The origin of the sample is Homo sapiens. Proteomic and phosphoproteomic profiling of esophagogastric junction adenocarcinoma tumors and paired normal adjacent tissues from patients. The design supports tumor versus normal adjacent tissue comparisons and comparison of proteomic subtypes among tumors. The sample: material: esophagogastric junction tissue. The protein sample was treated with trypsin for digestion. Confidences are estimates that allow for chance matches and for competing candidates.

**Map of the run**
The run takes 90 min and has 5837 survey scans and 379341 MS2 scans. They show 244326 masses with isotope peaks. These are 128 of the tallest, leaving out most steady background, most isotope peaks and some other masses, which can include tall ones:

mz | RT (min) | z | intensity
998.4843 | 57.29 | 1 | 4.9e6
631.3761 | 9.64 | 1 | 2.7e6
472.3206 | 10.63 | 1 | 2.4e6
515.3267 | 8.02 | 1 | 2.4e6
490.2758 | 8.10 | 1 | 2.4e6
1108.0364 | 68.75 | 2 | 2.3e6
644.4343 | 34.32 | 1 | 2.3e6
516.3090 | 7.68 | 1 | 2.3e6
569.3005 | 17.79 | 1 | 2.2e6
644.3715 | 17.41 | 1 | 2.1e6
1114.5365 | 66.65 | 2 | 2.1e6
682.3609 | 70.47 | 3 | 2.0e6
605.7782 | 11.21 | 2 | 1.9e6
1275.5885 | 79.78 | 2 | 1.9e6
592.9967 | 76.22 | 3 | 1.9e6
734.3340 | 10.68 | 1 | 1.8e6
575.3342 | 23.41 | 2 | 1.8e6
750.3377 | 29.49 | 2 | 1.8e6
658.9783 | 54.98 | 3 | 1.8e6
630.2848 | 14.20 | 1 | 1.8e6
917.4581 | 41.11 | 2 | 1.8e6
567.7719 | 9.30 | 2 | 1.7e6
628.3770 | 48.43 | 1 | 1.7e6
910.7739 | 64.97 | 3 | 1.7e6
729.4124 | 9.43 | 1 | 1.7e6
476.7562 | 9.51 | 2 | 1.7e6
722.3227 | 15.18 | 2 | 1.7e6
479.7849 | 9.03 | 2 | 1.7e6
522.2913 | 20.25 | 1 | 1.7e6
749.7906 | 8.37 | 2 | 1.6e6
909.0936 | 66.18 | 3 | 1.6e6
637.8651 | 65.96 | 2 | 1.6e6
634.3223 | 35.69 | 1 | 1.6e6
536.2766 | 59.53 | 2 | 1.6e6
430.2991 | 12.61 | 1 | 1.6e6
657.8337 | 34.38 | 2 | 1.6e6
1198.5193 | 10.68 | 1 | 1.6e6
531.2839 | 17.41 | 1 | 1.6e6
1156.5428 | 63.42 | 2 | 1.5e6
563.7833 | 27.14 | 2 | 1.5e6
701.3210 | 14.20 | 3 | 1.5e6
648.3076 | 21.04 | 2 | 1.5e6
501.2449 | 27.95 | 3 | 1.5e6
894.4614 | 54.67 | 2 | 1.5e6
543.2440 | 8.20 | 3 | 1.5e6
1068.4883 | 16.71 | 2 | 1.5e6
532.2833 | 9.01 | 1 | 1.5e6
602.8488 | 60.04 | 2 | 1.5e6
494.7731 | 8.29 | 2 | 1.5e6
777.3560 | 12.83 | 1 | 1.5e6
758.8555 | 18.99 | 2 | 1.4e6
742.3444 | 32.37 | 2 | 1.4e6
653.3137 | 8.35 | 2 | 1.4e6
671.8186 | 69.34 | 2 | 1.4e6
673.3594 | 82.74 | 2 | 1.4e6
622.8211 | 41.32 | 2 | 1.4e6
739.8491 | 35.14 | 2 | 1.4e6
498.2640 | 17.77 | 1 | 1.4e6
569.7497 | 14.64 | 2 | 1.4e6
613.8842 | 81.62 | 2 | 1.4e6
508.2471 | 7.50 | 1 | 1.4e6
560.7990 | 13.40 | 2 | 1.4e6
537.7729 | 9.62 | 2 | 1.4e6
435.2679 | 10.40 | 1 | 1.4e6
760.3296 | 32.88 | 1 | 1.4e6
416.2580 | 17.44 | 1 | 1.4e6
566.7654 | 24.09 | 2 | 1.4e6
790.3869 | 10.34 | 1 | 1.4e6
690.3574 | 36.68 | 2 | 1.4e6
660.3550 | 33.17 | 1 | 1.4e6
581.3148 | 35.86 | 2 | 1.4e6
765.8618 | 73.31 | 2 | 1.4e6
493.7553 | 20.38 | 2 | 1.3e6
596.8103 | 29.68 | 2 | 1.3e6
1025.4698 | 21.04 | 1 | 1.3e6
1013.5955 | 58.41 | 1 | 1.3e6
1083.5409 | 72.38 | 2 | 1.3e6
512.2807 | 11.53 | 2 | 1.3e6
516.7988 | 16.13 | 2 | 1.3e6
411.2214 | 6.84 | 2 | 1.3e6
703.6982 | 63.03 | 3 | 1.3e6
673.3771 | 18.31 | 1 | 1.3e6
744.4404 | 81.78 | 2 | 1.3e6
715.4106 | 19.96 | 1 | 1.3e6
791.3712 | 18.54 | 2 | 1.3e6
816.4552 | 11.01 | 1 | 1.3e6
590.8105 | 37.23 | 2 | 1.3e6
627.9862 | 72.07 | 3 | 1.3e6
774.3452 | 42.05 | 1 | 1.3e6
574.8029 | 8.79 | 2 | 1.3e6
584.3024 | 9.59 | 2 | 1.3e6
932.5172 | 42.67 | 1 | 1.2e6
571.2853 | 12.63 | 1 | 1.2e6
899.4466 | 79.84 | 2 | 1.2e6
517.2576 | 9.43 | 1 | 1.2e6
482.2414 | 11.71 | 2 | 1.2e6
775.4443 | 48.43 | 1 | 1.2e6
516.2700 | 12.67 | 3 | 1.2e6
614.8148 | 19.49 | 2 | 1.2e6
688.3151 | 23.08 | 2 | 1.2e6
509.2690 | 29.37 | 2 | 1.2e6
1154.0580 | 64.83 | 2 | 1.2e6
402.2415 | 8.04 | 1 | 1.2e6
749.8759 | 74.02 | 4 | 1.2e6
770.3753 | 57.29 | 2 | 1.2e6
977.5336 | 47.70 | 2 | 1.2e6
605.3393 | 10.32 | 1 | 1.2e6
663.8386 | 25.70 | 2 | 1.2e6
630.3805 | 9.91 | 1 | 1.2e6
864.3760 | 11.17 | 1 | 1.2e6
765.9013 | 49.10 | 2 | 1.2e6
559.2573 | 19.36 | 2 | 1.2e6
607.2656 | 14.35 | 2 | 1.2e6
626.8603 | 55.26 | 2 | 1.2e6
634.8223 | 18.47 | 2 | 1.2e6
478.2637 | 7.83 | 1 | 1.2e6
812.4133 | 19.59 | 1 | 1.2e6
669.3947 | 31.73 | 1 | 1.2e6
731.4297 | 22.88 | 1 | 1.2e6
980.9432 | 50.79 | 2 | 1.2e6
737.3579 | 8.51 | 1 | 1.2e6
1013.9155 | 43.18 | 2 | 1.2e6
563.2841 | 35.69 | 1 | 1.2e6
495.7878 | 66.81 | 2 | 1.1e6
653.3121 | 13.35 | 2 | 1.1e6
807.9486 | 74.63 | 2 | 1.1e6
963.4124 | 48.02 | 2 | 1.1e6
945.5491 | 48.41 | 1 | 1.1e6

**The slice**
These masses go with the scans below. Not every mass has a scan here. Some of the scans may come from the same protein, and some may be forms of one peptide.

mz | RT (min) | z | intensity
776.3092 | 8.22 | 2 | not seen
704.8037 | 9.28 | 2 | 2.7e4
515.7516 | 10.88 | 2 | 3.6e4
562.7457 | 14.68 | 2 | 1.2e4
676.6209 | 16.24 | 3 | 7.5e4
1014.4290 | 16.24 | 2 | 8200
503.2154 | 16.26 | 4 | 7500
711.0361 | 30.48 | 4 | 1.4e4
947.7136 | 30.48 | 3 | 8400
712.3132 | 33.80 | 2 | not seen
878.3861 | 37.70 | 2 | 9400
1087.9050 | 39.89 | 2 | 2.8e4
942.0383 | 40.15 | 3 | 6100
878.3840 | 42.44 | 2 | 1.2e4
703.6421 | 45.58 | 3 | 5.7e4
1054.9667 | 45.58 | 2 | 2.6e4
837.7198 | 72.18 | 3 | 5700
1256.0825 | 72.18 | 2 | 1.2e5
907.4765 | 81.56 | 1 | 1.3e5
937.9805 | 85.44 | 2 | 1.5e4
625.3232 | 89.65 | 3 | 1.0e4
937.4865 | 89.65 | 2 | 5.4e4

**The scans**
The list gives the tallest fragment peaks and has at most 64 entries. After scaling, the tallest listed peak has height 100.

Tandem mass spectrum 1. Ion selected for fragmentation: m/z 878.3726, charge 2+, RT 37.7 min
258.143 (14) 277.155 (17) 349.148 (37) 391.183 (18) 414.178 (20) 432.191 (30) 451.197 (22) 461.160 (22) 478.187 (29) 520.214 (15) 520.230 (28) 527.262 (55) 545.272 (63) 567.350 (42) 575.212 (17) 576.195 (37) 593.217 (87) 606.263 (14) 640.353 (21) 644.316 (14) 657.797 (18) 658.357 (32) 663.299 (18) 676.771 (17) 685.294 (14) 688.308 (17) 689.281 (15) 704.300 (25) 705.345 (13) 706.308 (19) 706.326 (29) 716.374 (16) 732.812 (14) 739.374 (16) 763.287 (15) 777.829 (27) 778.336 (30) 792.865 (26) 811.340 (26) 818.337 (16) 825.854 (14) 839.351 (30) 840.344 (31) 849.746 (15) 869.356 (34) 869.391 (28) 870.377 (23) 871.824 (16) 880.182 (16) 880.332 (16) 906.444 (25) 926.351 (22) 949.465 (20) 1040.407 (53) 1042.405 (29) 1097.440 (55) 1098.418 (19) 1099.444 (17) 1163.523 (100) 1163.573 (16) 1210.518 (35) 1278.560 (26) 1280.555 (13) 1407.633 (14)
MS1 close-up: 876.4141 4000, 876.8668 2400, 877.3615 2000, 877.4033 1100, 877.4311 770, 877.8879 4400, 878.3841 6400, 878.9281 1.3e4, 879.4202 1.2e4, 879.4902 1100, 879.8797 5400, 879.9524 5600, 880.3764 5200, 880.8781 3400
Peaks accounted for: 391.18 y3 +N(+0.98)EK, 520.23 y4 +E, 706.33 y6 +SV, 906.44 y8 +SL, 1163.52 y10 +PC(+57.02), 1278.56 y11 +D, 704.30 y12++ +E, 777.83 y13++ +F, 349.15 b3 +NSF, 478.19 b4 +E, 593.22 b5 +D, 258.14 y2-H2O, 688.31 y6-H2O, 461.16 b4-NH3, 575.21 b5-H2O, 576.20 b5-NH3, 869.36 precursor-H2O++, 778.34 y13++ iso1
Proposed peptide: NSFEDPC(+57.02)SLSVEN(+0.98)EK
Estimated probability: 98%
Other contenders: none in contention
Protein: Mucin-5AC (MUC5AC, P98088)

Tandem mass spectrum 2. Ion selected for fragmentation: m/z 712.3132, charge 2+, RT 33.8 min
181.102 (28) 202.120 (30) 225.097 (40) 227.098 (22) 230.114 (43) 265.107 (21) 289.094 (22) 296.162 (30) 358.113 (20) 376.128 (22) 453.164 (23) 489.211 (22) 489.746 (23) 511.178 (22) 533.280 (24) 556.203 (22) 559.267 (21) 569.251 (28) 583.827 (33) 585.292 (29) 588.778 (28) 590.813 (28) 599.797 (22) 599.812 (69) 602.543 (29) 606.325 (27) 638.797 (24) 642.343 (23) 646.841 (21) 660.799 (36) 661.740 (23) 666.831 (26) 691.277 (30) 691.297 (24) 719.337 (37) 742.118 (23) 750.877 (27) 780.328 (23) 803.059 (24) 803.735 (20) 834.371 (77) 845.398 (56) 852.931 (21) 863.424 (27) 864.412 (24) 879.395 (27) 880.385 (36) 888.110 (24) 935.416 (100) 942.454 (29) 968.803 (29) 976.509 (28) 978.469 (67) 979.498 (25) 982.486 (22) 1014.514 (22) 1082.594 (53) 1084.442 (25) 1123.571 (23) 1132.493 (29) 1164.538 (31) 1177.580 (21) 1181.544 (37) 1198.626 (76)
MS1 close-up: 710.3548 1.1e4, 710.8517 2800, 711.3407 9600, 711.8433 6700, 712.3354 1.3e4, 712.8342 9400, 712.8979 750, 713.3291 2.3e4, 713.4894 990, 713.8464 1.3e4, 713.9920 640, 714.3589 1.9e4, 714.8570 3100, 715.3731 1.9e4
Peaks accounted for: 533.28 y5, 719.34 y7 +AD, 834.37 y8 +D, 935.42 y9 +T, 588.78 y11++ +QL, 376.13 b3 +C(+57.02)SQ, 489.21 b4 +L, 358.11 b3-H2O
Proposed peptide: C(+57.02)SQLTDADGPFGR
Estimated probability: 99%
Other contenders: none in contention
Protein: Mucin-5AC (MUC5AC, P98088)

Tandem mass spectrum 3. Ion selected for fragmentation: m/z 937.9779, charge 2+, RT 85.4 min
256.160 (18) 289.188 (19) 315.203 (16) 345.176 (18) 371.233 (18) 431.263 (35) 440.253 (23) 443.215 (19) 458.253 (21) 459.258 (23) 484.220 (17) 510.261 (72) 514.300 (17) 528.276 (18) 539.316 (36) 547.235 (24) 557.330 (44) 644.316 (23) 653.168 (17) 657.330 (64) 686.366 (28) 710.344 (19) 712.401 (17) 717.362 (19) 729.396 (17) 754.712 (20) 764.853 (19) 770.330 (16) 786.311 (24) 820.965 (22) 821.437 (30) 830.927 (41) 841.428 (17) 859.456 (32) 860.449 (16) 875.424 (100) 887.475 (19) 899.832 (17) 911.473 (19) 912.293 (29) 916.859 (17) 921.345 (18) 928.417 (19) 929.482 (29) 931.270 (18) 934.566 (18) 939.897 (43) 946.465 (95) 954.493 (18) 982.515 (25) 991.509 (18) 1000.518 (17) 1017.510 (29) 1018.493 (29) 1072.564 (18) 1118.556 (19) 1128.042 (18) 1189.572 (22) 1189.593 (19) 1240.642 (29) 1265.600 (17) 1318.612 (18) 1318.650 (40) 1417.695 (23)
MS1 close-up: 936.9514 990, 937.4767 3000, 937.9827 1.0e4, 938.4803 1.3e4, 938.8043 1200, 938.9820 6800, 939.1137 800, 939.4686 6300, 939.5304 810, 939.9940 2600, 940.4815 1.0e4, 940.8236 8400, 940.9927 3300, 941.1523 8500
Peaks accounted for: 510.26 y4, 657.33 y5 +F, 875.42 y7 +AF, 946.47 y8 +A, 1017.51 y9 +A, 1118.56 y10 +T, 1189.59 y11 +A, 1318.65 y12 +E, 1417.70 y13 +V, 830.93 y16++ +SGV, 458.25 b5, 557.33 b6 +V, 686.37 b7 +E, 929.48 b10 +ATA, 1000.52 b11 +A, 440.25 b5-H2O, 539.32 b6-H2O, 911.47 b10-H2O, 982.52 b11-H2O
Proposed peptide: TLSGVVEATAAAFFN(+0.98)TFK
Estimated probability: 90%
Other contenders: none in contention
Protein: Mucin-5AC (MUC5AC, P98088)

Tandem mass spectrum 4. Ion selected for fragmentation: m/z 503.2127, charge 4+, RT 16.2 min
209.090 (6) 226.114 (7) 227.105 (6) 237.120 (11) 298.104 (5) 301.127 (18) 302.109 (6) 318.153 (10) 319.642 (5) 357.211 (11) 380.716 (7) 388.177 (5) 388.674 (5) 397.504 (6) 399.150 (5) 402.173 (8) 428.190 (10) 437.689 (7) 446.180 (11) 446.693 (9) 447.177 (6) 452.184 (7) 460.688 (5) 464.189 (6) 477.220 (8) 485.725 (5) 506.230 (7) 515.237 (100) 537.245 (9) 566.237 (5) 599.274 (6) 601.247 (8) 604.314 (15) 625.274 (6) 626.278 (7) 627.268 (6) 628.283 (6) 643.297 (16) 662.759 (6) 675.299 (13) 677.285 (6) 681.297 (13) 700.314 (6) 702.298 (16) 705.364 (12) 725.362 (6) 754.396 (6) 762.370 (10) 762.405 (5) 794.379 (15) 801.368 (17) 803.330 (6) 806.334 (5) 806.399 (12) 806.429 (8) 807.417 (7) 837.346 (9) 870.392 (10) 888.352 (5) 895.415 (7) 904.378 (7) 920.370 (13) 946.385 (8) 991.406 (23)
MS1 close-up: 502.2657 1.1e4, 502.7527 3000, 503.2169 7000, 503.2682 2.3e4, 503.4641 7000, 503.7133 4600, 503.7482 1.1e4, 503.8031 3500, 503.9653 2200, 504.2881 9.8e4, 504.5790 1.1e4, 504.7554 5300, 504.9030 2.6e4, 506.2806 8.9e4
Peaks accounted for: 515.24 y4, 643.30 y5 +Q, 803.33 y6 +C(+57.02), 402.17 y6++, 904.38 y7 +T, 991.41 y8 +S, 920.37 b7, 460.69 b7++, 626.28 y5-NH3, 837.35 y13-NH3++, 464.19 int. YHY, 601.25 int. YHYH
Proposed peptide: SMTYHYHVSTC(+57.02)QPT(-18.01)C(+57.02)R
Estimated probability: 40%
Other contenders: something else (prob. 60%)
Protein: Mucin-5AC (MUC5AC, P98088), if the peptide is right

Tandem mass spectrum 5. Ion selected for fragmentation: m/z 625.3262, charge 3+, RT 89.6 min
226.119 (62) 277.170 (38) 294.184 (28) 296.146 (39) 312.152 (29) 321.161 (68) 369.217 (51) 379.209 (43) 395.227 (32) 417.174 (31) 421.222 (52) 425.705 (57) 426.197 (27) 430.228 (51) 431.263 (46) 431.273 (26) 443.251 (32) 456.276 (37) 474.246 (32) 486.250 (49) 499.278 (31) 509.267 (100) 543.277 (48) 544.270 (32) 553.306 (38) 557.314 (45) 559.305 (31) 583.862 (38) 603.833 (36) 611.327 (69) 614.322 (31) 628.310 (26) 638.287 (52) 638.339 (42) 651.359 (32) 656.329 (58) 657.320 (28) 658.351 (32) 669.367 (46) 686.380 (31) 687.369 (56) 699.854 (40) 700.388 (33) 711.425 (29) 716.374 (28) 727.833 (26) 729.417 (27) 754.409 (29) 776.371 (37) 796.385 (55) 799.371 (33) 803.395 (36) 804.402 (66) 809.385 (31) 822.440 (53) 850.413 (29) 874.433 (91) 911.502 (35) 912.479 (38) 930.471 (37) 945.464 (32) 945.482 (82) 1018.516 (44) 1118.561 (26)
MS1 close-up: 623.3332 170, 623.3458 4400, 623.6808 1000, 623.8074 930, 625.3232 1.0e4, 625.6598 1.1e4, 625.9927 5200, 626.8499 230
Against scan 3, the neutral mass is about 0.98 Da lighter. Recurring here: scan 3's b7. Moved by the same mass: that scan's y4 to 509.27, y7 to 874.43, y8 to 945.48.
Peaks accounted for: 294.18 y2 +FK, 395.23 y3 +T, 509.27 y4 +N, 656.33 y5 +F, 803.40 y6 +F, 874.43 y7 +A, 945.48 y8 +A, 686.38 b7, 638.34 y5-H2O, 699.85 y13-H2O++
Proposed peptide: TLSGVVEATAAAFFNTFK
Estimated probability: 90%
Other contenders: none in contention
Protein: Mucin-5AC (MUC5AC, P98088)

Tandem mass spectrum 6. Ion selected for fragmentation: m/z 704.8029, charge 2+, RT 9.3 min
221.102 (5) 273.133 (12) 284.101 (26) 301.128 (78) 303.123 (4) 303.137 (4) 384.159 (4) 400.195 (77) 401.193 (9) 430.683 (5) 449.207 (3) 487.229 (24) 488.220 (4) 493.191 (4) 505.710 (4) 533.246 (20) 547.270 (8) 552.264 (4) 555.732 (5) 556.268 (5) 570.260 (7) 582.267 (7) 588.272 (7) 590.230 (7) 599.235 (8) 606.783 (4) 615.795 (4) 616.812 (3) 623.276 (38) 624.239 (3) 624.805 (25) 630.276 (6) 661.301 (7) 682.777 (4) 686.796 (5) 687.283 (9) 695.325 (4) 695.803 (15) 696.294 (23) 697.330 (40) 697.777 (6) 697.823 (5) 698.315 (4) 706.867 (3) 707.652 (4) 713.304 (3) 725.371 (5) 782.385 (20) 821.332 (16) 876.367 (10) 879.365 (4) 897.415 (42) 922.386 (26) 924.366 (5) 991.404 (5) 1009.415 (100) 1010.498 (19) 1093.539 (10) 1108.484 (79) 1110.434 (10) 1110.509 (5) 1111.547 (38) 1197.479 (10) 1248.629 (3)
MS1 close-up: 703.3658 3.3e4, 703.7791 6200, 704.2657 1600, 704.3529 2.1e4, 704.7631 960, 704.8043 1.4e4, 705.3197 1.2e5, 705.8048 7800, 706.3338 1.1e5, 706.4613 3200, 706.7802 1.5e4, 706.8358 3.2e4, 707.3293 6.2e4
Peaks accounted for: 533.25 y4, 661.30 y5 +Q, 821.33 y6 +C(+57.02), 922.39 y7 +T, 1009.42 y8 +S, 1108.48 y9 +V, 623.28 y10++ +H, 301.13 b2 +YH, 400.20 b3 +V, 487.23 b4 +S, 588.27 b5 +T, 876.37 b7 +C(+57.02)Q, 991.40 y8-H2O, 570.26 b5-H2O, 273.13 a2, 695.80 precursor-H2O++, 696.29 precursor-NH3++
Proposed peptide: YHVSTC(+57.02)QPTC(+57.02)R
Estimated probability: 99%
Other contenders: none in contention
Protein: Mucin-5AC (MUC5AC, P98088)

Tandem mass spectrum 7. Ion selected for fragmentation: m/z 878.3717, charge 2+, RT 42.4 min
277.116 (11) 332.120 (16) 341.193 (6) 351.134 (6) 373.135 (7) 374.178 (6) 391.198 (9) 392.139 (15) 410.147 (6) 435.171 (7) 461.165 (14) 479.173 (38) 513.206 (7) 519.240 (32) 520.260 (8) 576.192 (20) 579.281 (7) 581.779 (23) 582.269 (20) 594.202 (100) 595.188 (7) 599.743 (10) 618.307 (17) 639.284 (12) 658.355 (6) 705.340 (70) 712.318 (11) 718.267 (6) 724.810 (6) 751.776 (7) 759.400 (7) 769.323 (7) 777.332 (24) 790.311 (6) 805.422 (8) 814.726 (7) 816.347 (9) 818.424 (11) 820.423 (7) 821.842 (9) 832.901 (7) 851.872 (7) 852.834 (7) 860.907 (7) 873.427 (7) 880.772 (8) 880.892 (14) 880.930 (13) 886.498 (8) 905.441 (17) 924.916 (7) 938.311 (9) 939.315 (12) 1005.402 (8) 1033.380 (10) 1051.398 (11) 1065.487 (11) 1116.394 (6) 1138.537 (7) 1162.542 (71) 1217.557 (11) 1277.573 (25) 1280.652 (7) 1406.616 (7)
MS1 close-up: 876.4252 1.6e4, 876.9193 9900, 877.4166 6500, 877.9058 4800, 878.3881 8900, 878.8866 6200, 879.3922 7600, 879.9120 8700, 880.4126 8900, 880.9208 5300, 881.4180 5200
Peaks accounted for: 519.24 y4, 618.31 y5 +V, 705.34 y6 +S, 818.42 y7 +L, 905.44 y8 +S, 1065.49 y9 +C(+57.02), 1162.54 y10 +P, 581.78 y10++, 1277.57 y11 +D, 639.28 y11++, 1406.62 y12 +E, 777.33 y13++ +F, 479.17 b4, 594.20 b5 +D, 938.31 b8 +PC(+57.02)S, 1051.40 b9 +L, 332.12 b3-H2O, 461.17 b4-H2O, 576.19 b5-H2O, 1033.38 b9-H2O, 277.12 int. FE, 373.14 int. ENE
Proposed peptide: N(+0.98)SFEDPC(+57.02)SLSVENEK
Estimated probability: 98%
Other contenders: none in contention
Protein: Mucin-5AC (MUC5AC, P98088)

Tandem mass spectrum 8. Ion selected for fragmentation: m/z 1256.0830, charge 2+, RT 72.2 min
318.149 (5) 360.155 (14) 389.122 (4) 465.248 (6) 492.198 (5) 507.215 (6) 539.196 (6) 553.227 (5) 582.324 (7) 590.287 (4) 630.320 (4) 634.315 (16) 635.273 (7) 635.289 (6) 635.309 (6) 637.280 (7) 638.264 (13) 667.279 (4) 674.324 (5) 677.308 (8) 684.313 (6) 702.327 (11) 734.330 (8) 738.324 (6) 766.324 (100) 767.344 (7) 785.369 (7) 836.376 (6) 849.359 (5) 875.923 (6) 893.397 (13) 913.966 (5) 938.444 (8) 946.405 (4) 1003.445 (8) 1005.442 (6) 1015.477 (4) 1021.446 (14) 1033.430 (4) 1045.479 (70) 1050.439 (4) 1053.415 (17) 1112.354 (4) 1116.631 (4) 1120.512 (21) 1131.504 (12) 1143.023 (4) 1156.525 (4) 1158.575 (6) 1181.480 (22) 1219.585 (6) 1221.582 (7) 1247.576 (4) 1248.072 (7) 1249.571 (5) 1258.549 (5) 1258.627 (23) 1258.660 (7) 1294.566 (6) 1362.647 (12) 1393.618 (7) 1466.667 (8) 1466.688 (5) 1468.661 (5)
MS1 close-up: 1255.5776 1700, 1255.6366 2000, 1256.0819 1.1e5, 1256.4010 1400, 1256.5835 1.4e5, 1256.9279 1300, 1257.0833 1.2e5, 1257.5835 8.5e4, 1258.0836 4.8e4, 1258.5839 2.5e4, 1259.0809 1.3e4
Peaks accounted for: 677.31 y5, 734.33 y6 +G, 849.36 y7 +D, 1045.48 y9 +PV, 1158.58 y10 +I, 1362.65 y12 +GF, 702.33 b7, 1050.44 b10 +TC(+57.02)S, 1466.69 b14, 684.31 b7-H2O, 785.37 b8-H2O, 1131.50 b11-H2O, 1247.58 precursor-NH3++, 1248.07 precursor-NH3++ iso1
Proposed peptide: SLSEGDITC(+57.02)SVGFIPVDGC(+57.02)IC(+57.02)PK
Estimated probability: 90%
Other contenders: none in contention
Protein: Mucin-5AC (MUC5AC, P98088)
Probably co-isolated: VMEMFQPSAVVLQC(+57.02)GSDSLSGDR [z=2] - 634.32 y6, 638.26 b5, 766.32 b6, 836.38 y8, 893.40 y9, 1021.45 b9, 1120.51 b10, 1181.48 y11, 1219.59 b11, 1294.57 y12

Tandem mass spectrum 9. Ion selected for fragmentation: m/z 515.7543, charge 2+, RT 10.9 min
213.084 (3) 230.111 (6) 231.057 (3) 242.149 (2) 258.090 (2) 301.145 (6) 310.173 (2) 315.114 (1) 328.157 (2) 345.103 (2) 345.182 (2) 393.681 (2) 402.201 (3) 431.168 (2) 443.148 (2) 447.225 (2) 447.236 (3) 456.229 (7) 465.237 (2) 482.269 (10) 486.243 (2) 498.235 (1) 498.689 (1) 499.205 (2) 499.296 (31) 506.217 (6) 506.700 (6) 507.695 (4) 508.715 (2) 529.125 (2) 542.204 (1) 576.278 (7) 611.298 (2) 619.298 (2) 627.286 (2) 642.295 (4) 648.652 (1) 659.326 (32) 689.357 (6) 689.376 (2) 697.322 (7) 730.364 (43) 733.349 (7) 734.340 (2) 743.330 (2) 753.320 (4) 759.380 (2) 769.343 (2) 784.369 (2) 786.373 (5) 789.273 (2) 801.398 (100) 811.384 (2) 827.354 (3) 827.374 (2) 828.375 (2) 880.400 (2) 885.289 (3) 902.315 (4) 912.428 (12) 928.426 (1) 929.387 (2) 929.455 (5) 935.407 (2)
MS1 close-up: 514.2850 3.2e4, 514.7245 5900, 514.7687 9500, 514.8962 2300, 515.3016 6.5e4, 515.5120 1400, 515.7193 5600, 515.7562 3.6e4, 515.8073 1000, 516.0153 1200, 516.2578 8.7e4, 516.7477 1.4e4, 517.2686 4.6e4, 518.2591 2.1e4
Peaks accounted for: 499.30 y4, 659.33 y5 +C(+57.02), 730.36 y6 +A, 801.40 y7 +A, 929.46 y8 +Q, 465.24 y8++, 230.11 b2 +TQ, 301.15 b3 +A, 482.27 y4-NH3, 642.30 y5-NH3, 784.37 y7-NH3, 912.43 y8-NH3, 213.08 b2-NH3, 258.09 int. C(+57.02)P, 431.17 int. QAAC(+57.02)
Proposed peptide: TQAAC(+57.02)PNIR
Estimated probability: 99%
Other contenders: none in contention
Protein: Mucin-5AC (MUC5AC, P98088)

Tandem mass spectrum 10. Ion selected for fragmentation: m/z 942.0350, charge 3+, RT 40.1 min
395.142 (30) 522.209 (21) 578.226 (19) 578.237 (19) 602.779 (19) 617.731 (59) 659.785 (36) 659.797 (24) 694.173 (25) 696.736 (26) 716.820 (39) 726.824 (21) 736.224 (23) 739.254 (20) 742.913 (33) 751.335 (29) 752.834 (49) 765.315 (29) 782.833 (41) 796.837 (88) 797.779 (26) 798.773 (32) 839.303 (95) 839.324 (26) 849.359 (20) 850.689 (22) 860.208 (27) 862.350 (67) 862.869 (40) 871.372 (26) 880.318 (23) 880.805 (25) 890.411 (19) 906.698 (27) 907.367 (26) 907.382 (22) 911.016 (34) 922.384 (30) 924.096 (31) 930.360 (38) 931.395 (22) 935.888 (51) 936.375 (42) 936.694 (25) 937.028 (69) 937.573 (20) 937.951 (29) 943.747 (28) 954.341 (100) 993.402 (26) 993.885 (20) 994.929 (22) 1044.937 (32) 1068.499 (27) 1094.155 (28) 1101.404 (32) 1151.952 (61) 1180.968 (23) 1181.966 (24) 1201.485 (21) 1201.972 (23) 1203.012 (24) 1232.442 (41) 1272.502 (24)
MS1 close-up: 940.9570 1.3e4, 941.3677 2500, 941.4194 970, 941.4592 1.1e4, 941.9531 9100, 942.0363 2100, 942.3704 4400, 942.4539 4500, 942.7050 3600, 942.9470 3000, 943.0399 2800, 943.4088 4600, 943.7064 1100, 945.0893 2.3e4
Peaks accounted for: 578.24 y4, 839.30 y6 +TC(+57.02), 954.34 y7 +D, 1101.40 y8 +F, 1232.44 y9 +M, 696.74 y10++ +C(+57.02), 1151.95 y18++, 1201.49 y19++ +V, 1272.50 y21++ +AA, 522.21 b5, 1068.50 b10, 659.80 b12++ +YS, 716.82 b13++ +N, 796.84 b14++ +C(+57.02), 862.35 b15++ +M, 935.89 b16++ +F, 993.40 b17++ +D, 1180.97 b20++ +TC(+57.02)N, 936.38 precursor-NH3+++
Proposed peptide: C(+39.99)HAAVKPGTYYSNC(+57.02)MFDTC(+57.02)NC(+57.02)ER
Estimated probability: 70%
Other contenders: something else (prob. 30%)
Protein: Mucin-5AC (MUC5AC, P98088), if the peptide is right

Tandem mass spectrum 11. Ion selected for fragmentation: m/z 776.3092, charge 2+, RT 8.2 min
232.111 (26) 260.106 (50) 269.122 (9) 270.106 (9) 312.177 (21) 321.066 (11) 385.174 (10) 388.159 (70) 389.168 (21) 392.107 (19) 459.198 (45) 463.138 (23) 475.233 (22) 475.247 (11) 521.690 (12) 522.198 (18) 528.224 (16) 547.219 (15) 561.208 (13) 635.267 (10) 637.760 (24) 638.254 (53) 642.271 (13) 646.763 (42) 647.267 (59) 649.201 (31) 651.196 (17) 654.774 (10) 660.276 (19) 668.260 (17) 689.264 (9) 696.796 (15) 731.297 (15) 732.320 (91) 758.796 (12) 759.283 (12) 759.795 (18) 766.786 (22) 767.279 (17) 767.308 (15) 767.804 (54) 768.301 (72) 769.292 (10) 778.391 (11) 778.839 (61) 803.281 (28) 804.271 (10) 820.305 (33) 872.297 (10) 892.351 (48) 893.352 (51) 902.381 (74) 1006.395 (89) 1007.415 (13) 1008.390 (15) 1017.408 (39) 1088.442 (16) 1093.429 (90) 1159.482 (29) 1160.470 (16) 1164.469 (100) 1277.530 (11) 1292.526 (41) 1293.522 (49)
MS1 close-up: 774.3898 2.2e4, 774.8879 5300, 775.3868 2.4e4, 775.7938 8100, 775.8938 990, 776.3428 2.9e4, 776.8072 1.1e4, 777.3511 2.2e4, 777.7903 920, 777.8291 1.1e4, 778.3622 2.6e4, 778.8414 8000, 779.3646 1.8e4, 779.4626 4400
Peaks accounted for: 312.18 y2 +HR, 475.25 y3 +Y, 635.27 y4 +C(+57.02), 732.32 y5 +P, 892.35 y6 +C(+57.02), 1006.40 y7 +N, 1093.43 y8 +S, 547.22 y8++, 1164.47 y9 +A, 1292.53 y10 +Q, 646.76 y10++, 260.11 b2 +C(+57.02)V, 388.16 b3 +Q, 459.20 b4 +A, 660.28 b6 +SN, 820.31 b7 +C(+57.02), 689.26 b11++, 637.76 y10-H2O++, 638.25 y10-NH3++, 528.22 b5-H2O, 642.27 b6-H2O, 803.28 b7-NH3, 232.11 a2, 767.31 precursor-H2O++, 767.80 precursor-NH3++, 647.27 y10++ iso1, 768.30 precursor-NH3++ iso1, 893.35 y6 iso1, 1293.52 y10 iso1
Proposed peptide: C(+57.02)VQASNC(+57.02)PC(+57.02)YHR
Estimated probability: 99%
Other contenders: none in contention
Protein: Mucin-5AC (MUC5AC, P98088)

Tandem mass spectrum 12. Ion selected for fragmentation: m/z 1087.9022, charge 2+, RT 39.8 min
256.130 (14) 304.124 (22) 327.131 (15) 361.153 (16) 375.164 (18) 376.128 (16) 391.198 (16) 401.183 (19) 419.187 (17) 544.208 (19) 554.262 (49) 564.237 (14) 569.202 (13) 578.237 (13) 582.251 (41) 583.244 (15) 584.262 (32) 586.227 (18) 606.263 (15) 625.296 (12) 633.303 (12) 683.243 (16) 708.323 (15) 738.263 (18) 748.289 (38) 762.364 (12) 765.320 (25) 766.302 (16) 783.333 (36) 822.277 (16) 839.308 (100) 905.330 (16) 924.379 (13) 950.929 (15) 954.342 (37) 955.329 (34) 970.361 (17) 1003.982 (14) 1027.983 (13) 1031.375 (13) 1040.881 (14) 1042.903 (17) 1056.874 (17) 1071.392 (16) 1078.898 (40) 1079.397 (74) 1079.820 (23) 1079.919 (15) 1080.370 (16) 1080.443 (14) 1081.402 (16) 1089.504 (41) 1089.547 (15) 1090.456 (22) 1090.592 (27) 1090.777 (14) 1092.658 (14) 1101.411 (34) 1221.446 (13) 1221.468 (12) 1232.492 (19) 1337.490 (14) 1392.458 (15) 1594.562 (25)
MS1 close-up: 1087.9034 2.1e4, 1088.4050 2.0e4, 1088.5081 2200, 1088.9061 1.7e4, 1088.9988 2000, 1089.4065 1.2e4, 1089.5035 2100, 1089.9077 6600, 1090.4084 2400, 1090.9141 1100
Peaks accounted for: 578.24 y4, 738.26 y5 +C(+57.02), 839.31 y6 +T, 954.34 y7 +D, 1101.41 y8 +F, 1392.46 y10 +C(+57.02)M, 256.13 b3 +PGT, 419.19 b4 +Y, 582.25 b5 +Y, 783.33 b7 +SN, 1221.47 b10 +C(+57.02)MF, 822.28 y6-NH3, 401.18 b4-H2O, 564.24 b5-H2O, 765.32 b7-H2O, 766.30 b7-NH3, 391.20 a4, 554.26 a5, 1078.90 precursor-H2O++, 1079.40 precursor-NH3++, 376.13 int. TC(+57.02)N
Proposed peptide: PGTYYSNC(+57.02)MFDTC(+57.02)NC(+57.02)ER
Estimated probability: 99%
Other contenders: none in contention
Protein: Mucin-5AC (MUC5AC, P98088)

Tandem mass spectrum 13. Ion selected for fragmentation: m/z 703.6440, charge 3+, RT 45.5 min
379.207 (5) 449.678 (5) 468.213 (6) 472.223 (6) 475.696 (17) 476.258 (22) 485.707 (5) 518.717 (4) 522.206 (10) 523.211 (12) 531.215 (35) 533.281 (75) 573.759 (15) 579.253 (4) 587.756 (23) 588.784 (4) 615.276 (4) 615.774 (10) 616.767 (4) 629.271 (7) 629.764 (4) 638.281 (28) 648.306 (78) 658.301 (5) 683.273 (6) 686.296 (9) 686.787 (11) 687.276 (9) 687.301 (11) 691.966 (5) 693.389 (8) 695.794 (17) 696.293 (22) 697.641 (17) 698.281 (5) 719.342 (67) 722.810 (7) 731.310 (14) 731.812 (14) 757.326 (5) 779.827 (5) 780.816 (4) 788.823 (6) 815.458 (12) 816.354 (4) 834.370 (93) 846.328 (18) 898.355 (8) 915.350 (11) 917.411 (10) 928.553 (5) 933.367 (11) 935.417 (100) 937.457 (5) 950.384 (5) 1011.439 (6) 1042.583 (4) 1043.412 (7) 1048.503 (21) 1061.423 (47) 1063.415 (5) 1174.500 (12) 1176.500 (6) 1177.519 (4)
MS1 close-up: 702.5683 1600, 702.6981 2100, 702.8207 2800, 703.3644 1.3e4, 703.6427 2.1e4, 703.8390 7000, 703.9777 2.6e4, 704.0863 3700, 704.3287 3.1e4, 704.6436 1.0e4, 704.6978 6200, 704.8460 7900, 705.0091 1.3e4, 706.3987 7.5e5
Compared with scan 2, the neutral mass is about 685.30 Da heavier. The peaks in common include that scan's y5, y7, y8, y9 and y11++. Moved by the same mass: scan 2's b3 to 1061.42 (b8 here), b4 to 1174.50 (b9 here).
Peaks accounted for: 379.21 y3 +FGR, 476.26 y4 +P, 533.28 y5 +G, 648.31 y6 +D, 719.34 y7 +A, 834.37 y8 +D, 935.42 y9 +T, 468.21 y9++, 1048.50 y10 +L, 588.78 y11++ +Q, 686.30 b5, 846.33 b6 +C(+57.02), 933.37 b7 +S, 1061.42 b8 +Q, 531.22 b8++, 1174.50 b9 +L, 587.76 b9++, 638.28 b10++ +T, 695.79 b11++ +D, 731.31 b12++ +A, 788.82 b13++ +D, 816.35 y8-H2O, 917.41 y9-H2O, 915.35 b7-H2O, 1043.41 b8-H2O, 522.21 b8-H2O++, 629.27 b10-H2O++, 629.76 b10-NH3++, 686.79 b11-H2O++, 687.28 b11-NH3++, 779.83 b13-H2O++, 697.64 precursor-H2O+++, 696.29 b11++ iso1, 731.81 b12++ iso1
Proposed peptide: YAQHWC(+57.02)SQLTDADGPFGR
Estimated probability: 99%
Other contenders: none in contention
Protein: Mucin-5AC (MUC5AC, P98088)

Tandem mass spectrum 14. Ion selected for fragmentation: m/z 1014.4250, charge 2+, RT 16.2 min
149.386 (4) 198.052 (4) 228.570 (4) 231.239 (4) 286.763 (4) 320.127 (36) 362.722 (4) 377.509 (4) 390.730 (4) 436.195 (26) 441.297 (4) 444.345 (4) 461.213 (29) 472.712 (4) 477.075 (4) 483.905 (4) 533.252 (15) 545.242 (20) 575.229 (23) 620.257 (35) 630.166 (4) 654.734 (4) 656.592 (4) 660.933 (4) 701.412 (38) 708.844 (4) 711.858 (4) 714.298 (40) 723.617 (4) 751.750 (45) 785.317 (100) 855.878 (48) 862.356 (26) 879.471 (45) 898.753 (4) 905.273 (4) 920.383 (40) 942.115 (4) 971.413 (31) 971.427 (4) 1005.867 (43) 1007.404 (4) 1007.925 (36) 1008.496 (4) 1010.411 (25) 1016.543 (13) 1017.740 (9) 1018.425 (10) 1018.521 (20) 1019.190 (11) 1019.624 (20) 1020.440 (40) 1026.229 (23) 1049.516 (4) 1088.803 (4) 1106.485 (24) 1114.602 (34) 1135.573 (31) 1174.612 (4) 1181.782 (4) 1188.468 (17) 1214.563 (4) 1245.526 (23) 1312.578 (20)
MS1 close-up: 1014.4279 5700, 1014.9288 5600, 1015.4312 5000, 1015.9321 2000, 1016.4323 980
Compared with scan 6, this peptide measures about 619.24 Da heavier. Shared peaks include that scan's y4. Moved by the same mass: scan 6's b2 to 920.38 (b7 here), b4 to 1106.49 (b9 here).
Peaks accounted for: 436.20 y3 +TC(+57.02)R, 533.25 y4 +P, 1245.53 y10, 320.13 b3 +SMT, 620.26 b5 +YH, 920.38 b7 +YH, 1106.49 b9 +VS
Proposed peptide: SMTYHYHVSTC(+57.02)QPTC(+57.02)R
Estimated probability: 90%
Other contenders: none in contention
Protein: Mucin-5AC (MUC5AC, P98088)

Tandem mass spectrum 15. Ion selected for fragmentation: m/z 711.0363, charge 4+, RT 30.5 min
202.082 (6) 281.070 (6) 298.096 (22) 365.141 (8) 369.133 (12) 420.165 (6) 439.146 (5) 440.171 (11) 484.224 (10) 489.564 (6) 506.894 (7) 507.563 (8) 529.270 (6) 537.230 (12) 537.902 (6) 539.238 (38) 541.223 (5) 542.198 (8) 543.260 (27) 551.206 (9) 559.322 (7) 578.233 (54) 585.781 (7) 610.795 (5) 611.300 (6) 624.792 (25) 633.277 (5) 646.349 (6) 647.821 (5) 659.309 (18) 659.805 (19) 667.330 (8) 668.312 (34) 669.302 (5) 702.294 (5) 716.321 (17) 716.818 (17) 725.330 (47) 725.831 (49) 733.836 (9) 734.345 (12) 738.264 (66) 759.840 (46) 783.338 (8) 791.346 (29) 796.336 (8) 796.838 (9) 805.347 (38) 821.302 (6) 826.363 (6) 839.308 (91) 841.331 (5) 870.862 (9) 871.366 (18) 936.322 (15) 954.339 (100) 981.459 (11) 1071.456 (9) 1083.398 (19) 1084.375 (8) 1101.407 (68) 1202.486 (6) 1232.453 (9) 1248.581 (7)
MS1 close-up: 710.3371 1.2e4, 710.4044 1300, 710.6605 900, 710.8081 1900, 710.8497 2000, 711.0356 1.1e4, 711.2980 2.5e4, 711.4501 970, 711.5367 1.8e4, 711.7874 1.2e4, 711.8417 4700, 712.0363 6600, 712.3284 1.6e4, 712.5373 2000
Against scan 12, the neutral mass is about 666.33 Da heavier. The peaks in common include scan 12's y4, y5, y6, y7 and y8. Shifted by that mass: scan 12's b5 to 1248.58 (b11 here).
Peaks accounted for: 578.23 y4, 738.26 y5 +C(+57.02), 839.31 y6 +T, 420.17 y6++, 954.34 y7 +D, 1101.41 y8 +F, 551.21 y8++, 1232.45 y9 +M, 298.10 b2 +C(+57.02)H, 369.13 b3 +A, 440.17 b4 +A, 539.24 b5 +V, 667.33 b6 +K, 543.26 b10++, 1248.58 b11 +Y, 624.79 b11++, 668.31 b12++ +S, 725.33 b13++ +N, 805.35 b14++ +C(+57.02), 537.23 b14+++, 870.86 b15++ +M, 821.30 y6-H2O, 936.32 y7-H2O, 1083.40 y8-H2O, 1084.38 y8-NH3, 542.20 y8-H2O++, 659.31 b12-H2O++, 716.32 b13-H2O++, 716.82 b13-NH3++, 796.34 b14-H2O++, 796.84 b14-NH3++, 202.08 int. SN, 439.15 int. C(+57.02)MF, 659.81 b12-H2O++ iso1, 725.83 b13++ iso1, 871.37 b15++ iso1
Proposed peptide: C(+57.02)HAAVKPGTYYSNC(+57.02)MFDTC(+57.02)NC(+57.02)ER
Estimated probability: 99%
Other contenders: none in contention
Protein: Mucin-5AC (MUC5AC, P98088)

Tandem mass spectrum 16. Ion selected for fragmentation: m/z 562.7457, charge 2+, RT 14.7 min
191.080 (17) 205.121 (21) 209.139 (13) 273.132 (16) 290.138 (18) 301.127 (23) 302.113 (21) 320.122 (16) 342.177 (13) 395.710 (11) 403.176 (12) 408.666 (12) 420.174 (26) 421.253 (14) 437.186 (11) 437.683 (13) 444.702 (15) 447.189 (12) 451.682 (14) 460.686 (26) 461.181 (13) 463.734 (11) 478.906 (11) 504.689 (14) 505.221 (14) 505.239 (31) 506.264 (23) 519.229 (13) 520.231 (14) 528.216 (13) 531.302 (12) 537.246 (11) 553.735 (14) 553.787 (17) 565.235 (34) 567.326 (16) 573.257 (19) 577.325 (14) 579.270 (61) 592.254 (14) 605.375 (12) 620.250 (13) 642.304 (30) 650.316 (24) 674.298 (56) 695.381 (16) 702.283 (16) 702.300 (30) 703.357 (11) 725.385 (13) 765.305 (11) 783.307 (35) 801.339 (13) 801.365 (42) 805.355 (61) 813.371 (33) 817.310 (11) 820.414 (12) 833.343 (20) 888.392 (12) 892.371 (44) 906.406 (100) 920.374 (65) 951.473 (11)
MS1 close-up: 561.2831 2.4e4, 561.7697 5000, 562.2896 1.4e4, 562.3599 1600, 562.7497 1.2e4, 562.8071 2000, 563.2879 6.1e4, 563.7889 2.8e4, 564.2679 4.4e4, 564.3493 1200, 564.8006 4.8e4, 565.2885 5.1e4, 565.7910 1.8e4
Relative to scan 14, the neutral mass is about 903.36 Da lighter. Recurring here: scan 14's b3, b5 and b7.
Peaks accounted for: 205.12 y2 +VS, 342.18 y3 +H, 505.24 y4 +Y, 642.30 y5 +H, 805.36 y6 +Y, 906.41 y7 +T, 519.23 y8++ +M, 320.12 b3 +SMT, 620.25 b5 +YH, 783.31 b6 +Y, 920.37 b7 +H, 460.69 b7++, 888.39 y7-H2O, 444.70 y7-H2O++, 302.11 b3-H2O, 765.31 b6-H2O, 451.68 b7-H2O++, 592.25 a5, 892.37 a7, 553.74 precursor-H2O++, 565.24 int. TYHY
Proposed peptide: SMTYHYHVS
Estimated probability: 99%
Other contenders: none in contention
Protein: Mucin-5AC (MUC5AC, P98088)

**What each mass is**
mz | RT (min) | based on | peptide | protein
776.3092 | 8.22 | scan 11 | C(+57.02)VQASNC(+57.02)PC(+57.02)YHR | MUC5AC
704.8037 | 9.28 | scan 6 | YHVSTC(+57.02)QPTC(+57.02)R | MUC5AC
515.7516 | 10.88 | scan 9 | TQAAC(+57.02)PNIR | MUC5AC
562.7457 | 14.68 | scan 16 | SMTYHYHVS | MUC5AC
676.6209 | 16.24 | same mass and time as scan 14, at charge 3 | SMTYHYHVSTC(+57.02)QPTC(+57.02)R | MUC5AC
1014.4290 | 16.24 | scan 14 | SMTYHYHVSTC(+57.02)QPTC(+57.02)R | MUC5AC
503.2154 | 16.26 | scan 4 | SMTYHYHVSTC(+57.02)QPT(-18.01)C(+57.02)R (only a guess) | MUC5AC, if the peptide is right
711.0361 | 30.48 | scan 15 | C(+57.02)HAAVKPGTYYSNC(+57.02)MFDTC(+57.02)NC(+57.02)ER | MUC5AC
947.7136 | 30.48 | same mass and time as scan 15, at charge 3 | C(+57.02)HAAVKPGTYYSNC(+57.02)MFDTC(+57.02)NC(+57.02)ER | MUC5AC
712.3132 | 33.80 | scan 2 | C(+57.02)SQLTDADGPFGR | MUC5AC
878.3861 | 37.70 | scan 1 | NSFEDPC(+57.02)SLSVEN(+0.98)EK | MUC5AC
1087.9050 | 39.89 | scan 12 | PGTYYSNC(+57.02)MFDTC(+57.02)NC(+57.02)ER | MUC5AC
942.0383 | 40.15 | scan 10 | C(+39.99)HAAVKPGTYYSNC(+57.02)MFDTC(+57.02)NC(+57.02)ER (uncertain) | MUC5AC, if the peptide is right
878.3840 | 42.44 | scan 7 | N(+0.98)SFEDPC(+57.02)SLSVENEK | MUC5AC
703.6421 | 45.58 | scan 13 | YAQHWC(+57.02)SQLTDADGPFGR | MUC5AC
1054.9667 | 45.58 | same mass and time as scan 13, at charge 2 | YAQHWC(+57.02)SQLTDADGPFGR | MUC5AC
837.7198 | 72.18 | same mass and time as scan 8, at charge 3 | SLSEGDITC(+57.02)SVGFIPVDGC(+57.02)IC(+57.02)PK | MUC5AC
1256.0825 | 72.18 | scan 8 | SLSEGDITC(+57.02)SVGFIPVDGC(+57.02)IC(+57.02)PK | MUC5AC
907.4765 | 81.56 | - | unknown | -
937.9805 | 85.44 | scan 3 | TLSGVVEATAAAFFN(+0.98)TFK | MUC5AC
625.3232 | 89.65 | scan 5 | TLSGVVEATAAAFFNTFK | MUC5AC
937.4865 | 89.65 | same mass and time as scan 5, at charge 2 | TLSGVVEATAAAFFNTFK | MUC5AC

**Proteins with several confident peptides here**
- Scans 1, 2, 3, 5, 6, 7, 8, 9, 11, 12, 13, 14, 15 and 16: 12 peptides of Mucin-5AC (MUC5AC, P98088). These scans cover residues 584-666, 707-745 and 755-766 of its 5654 residues. Scans 4 and 10 may belong here too.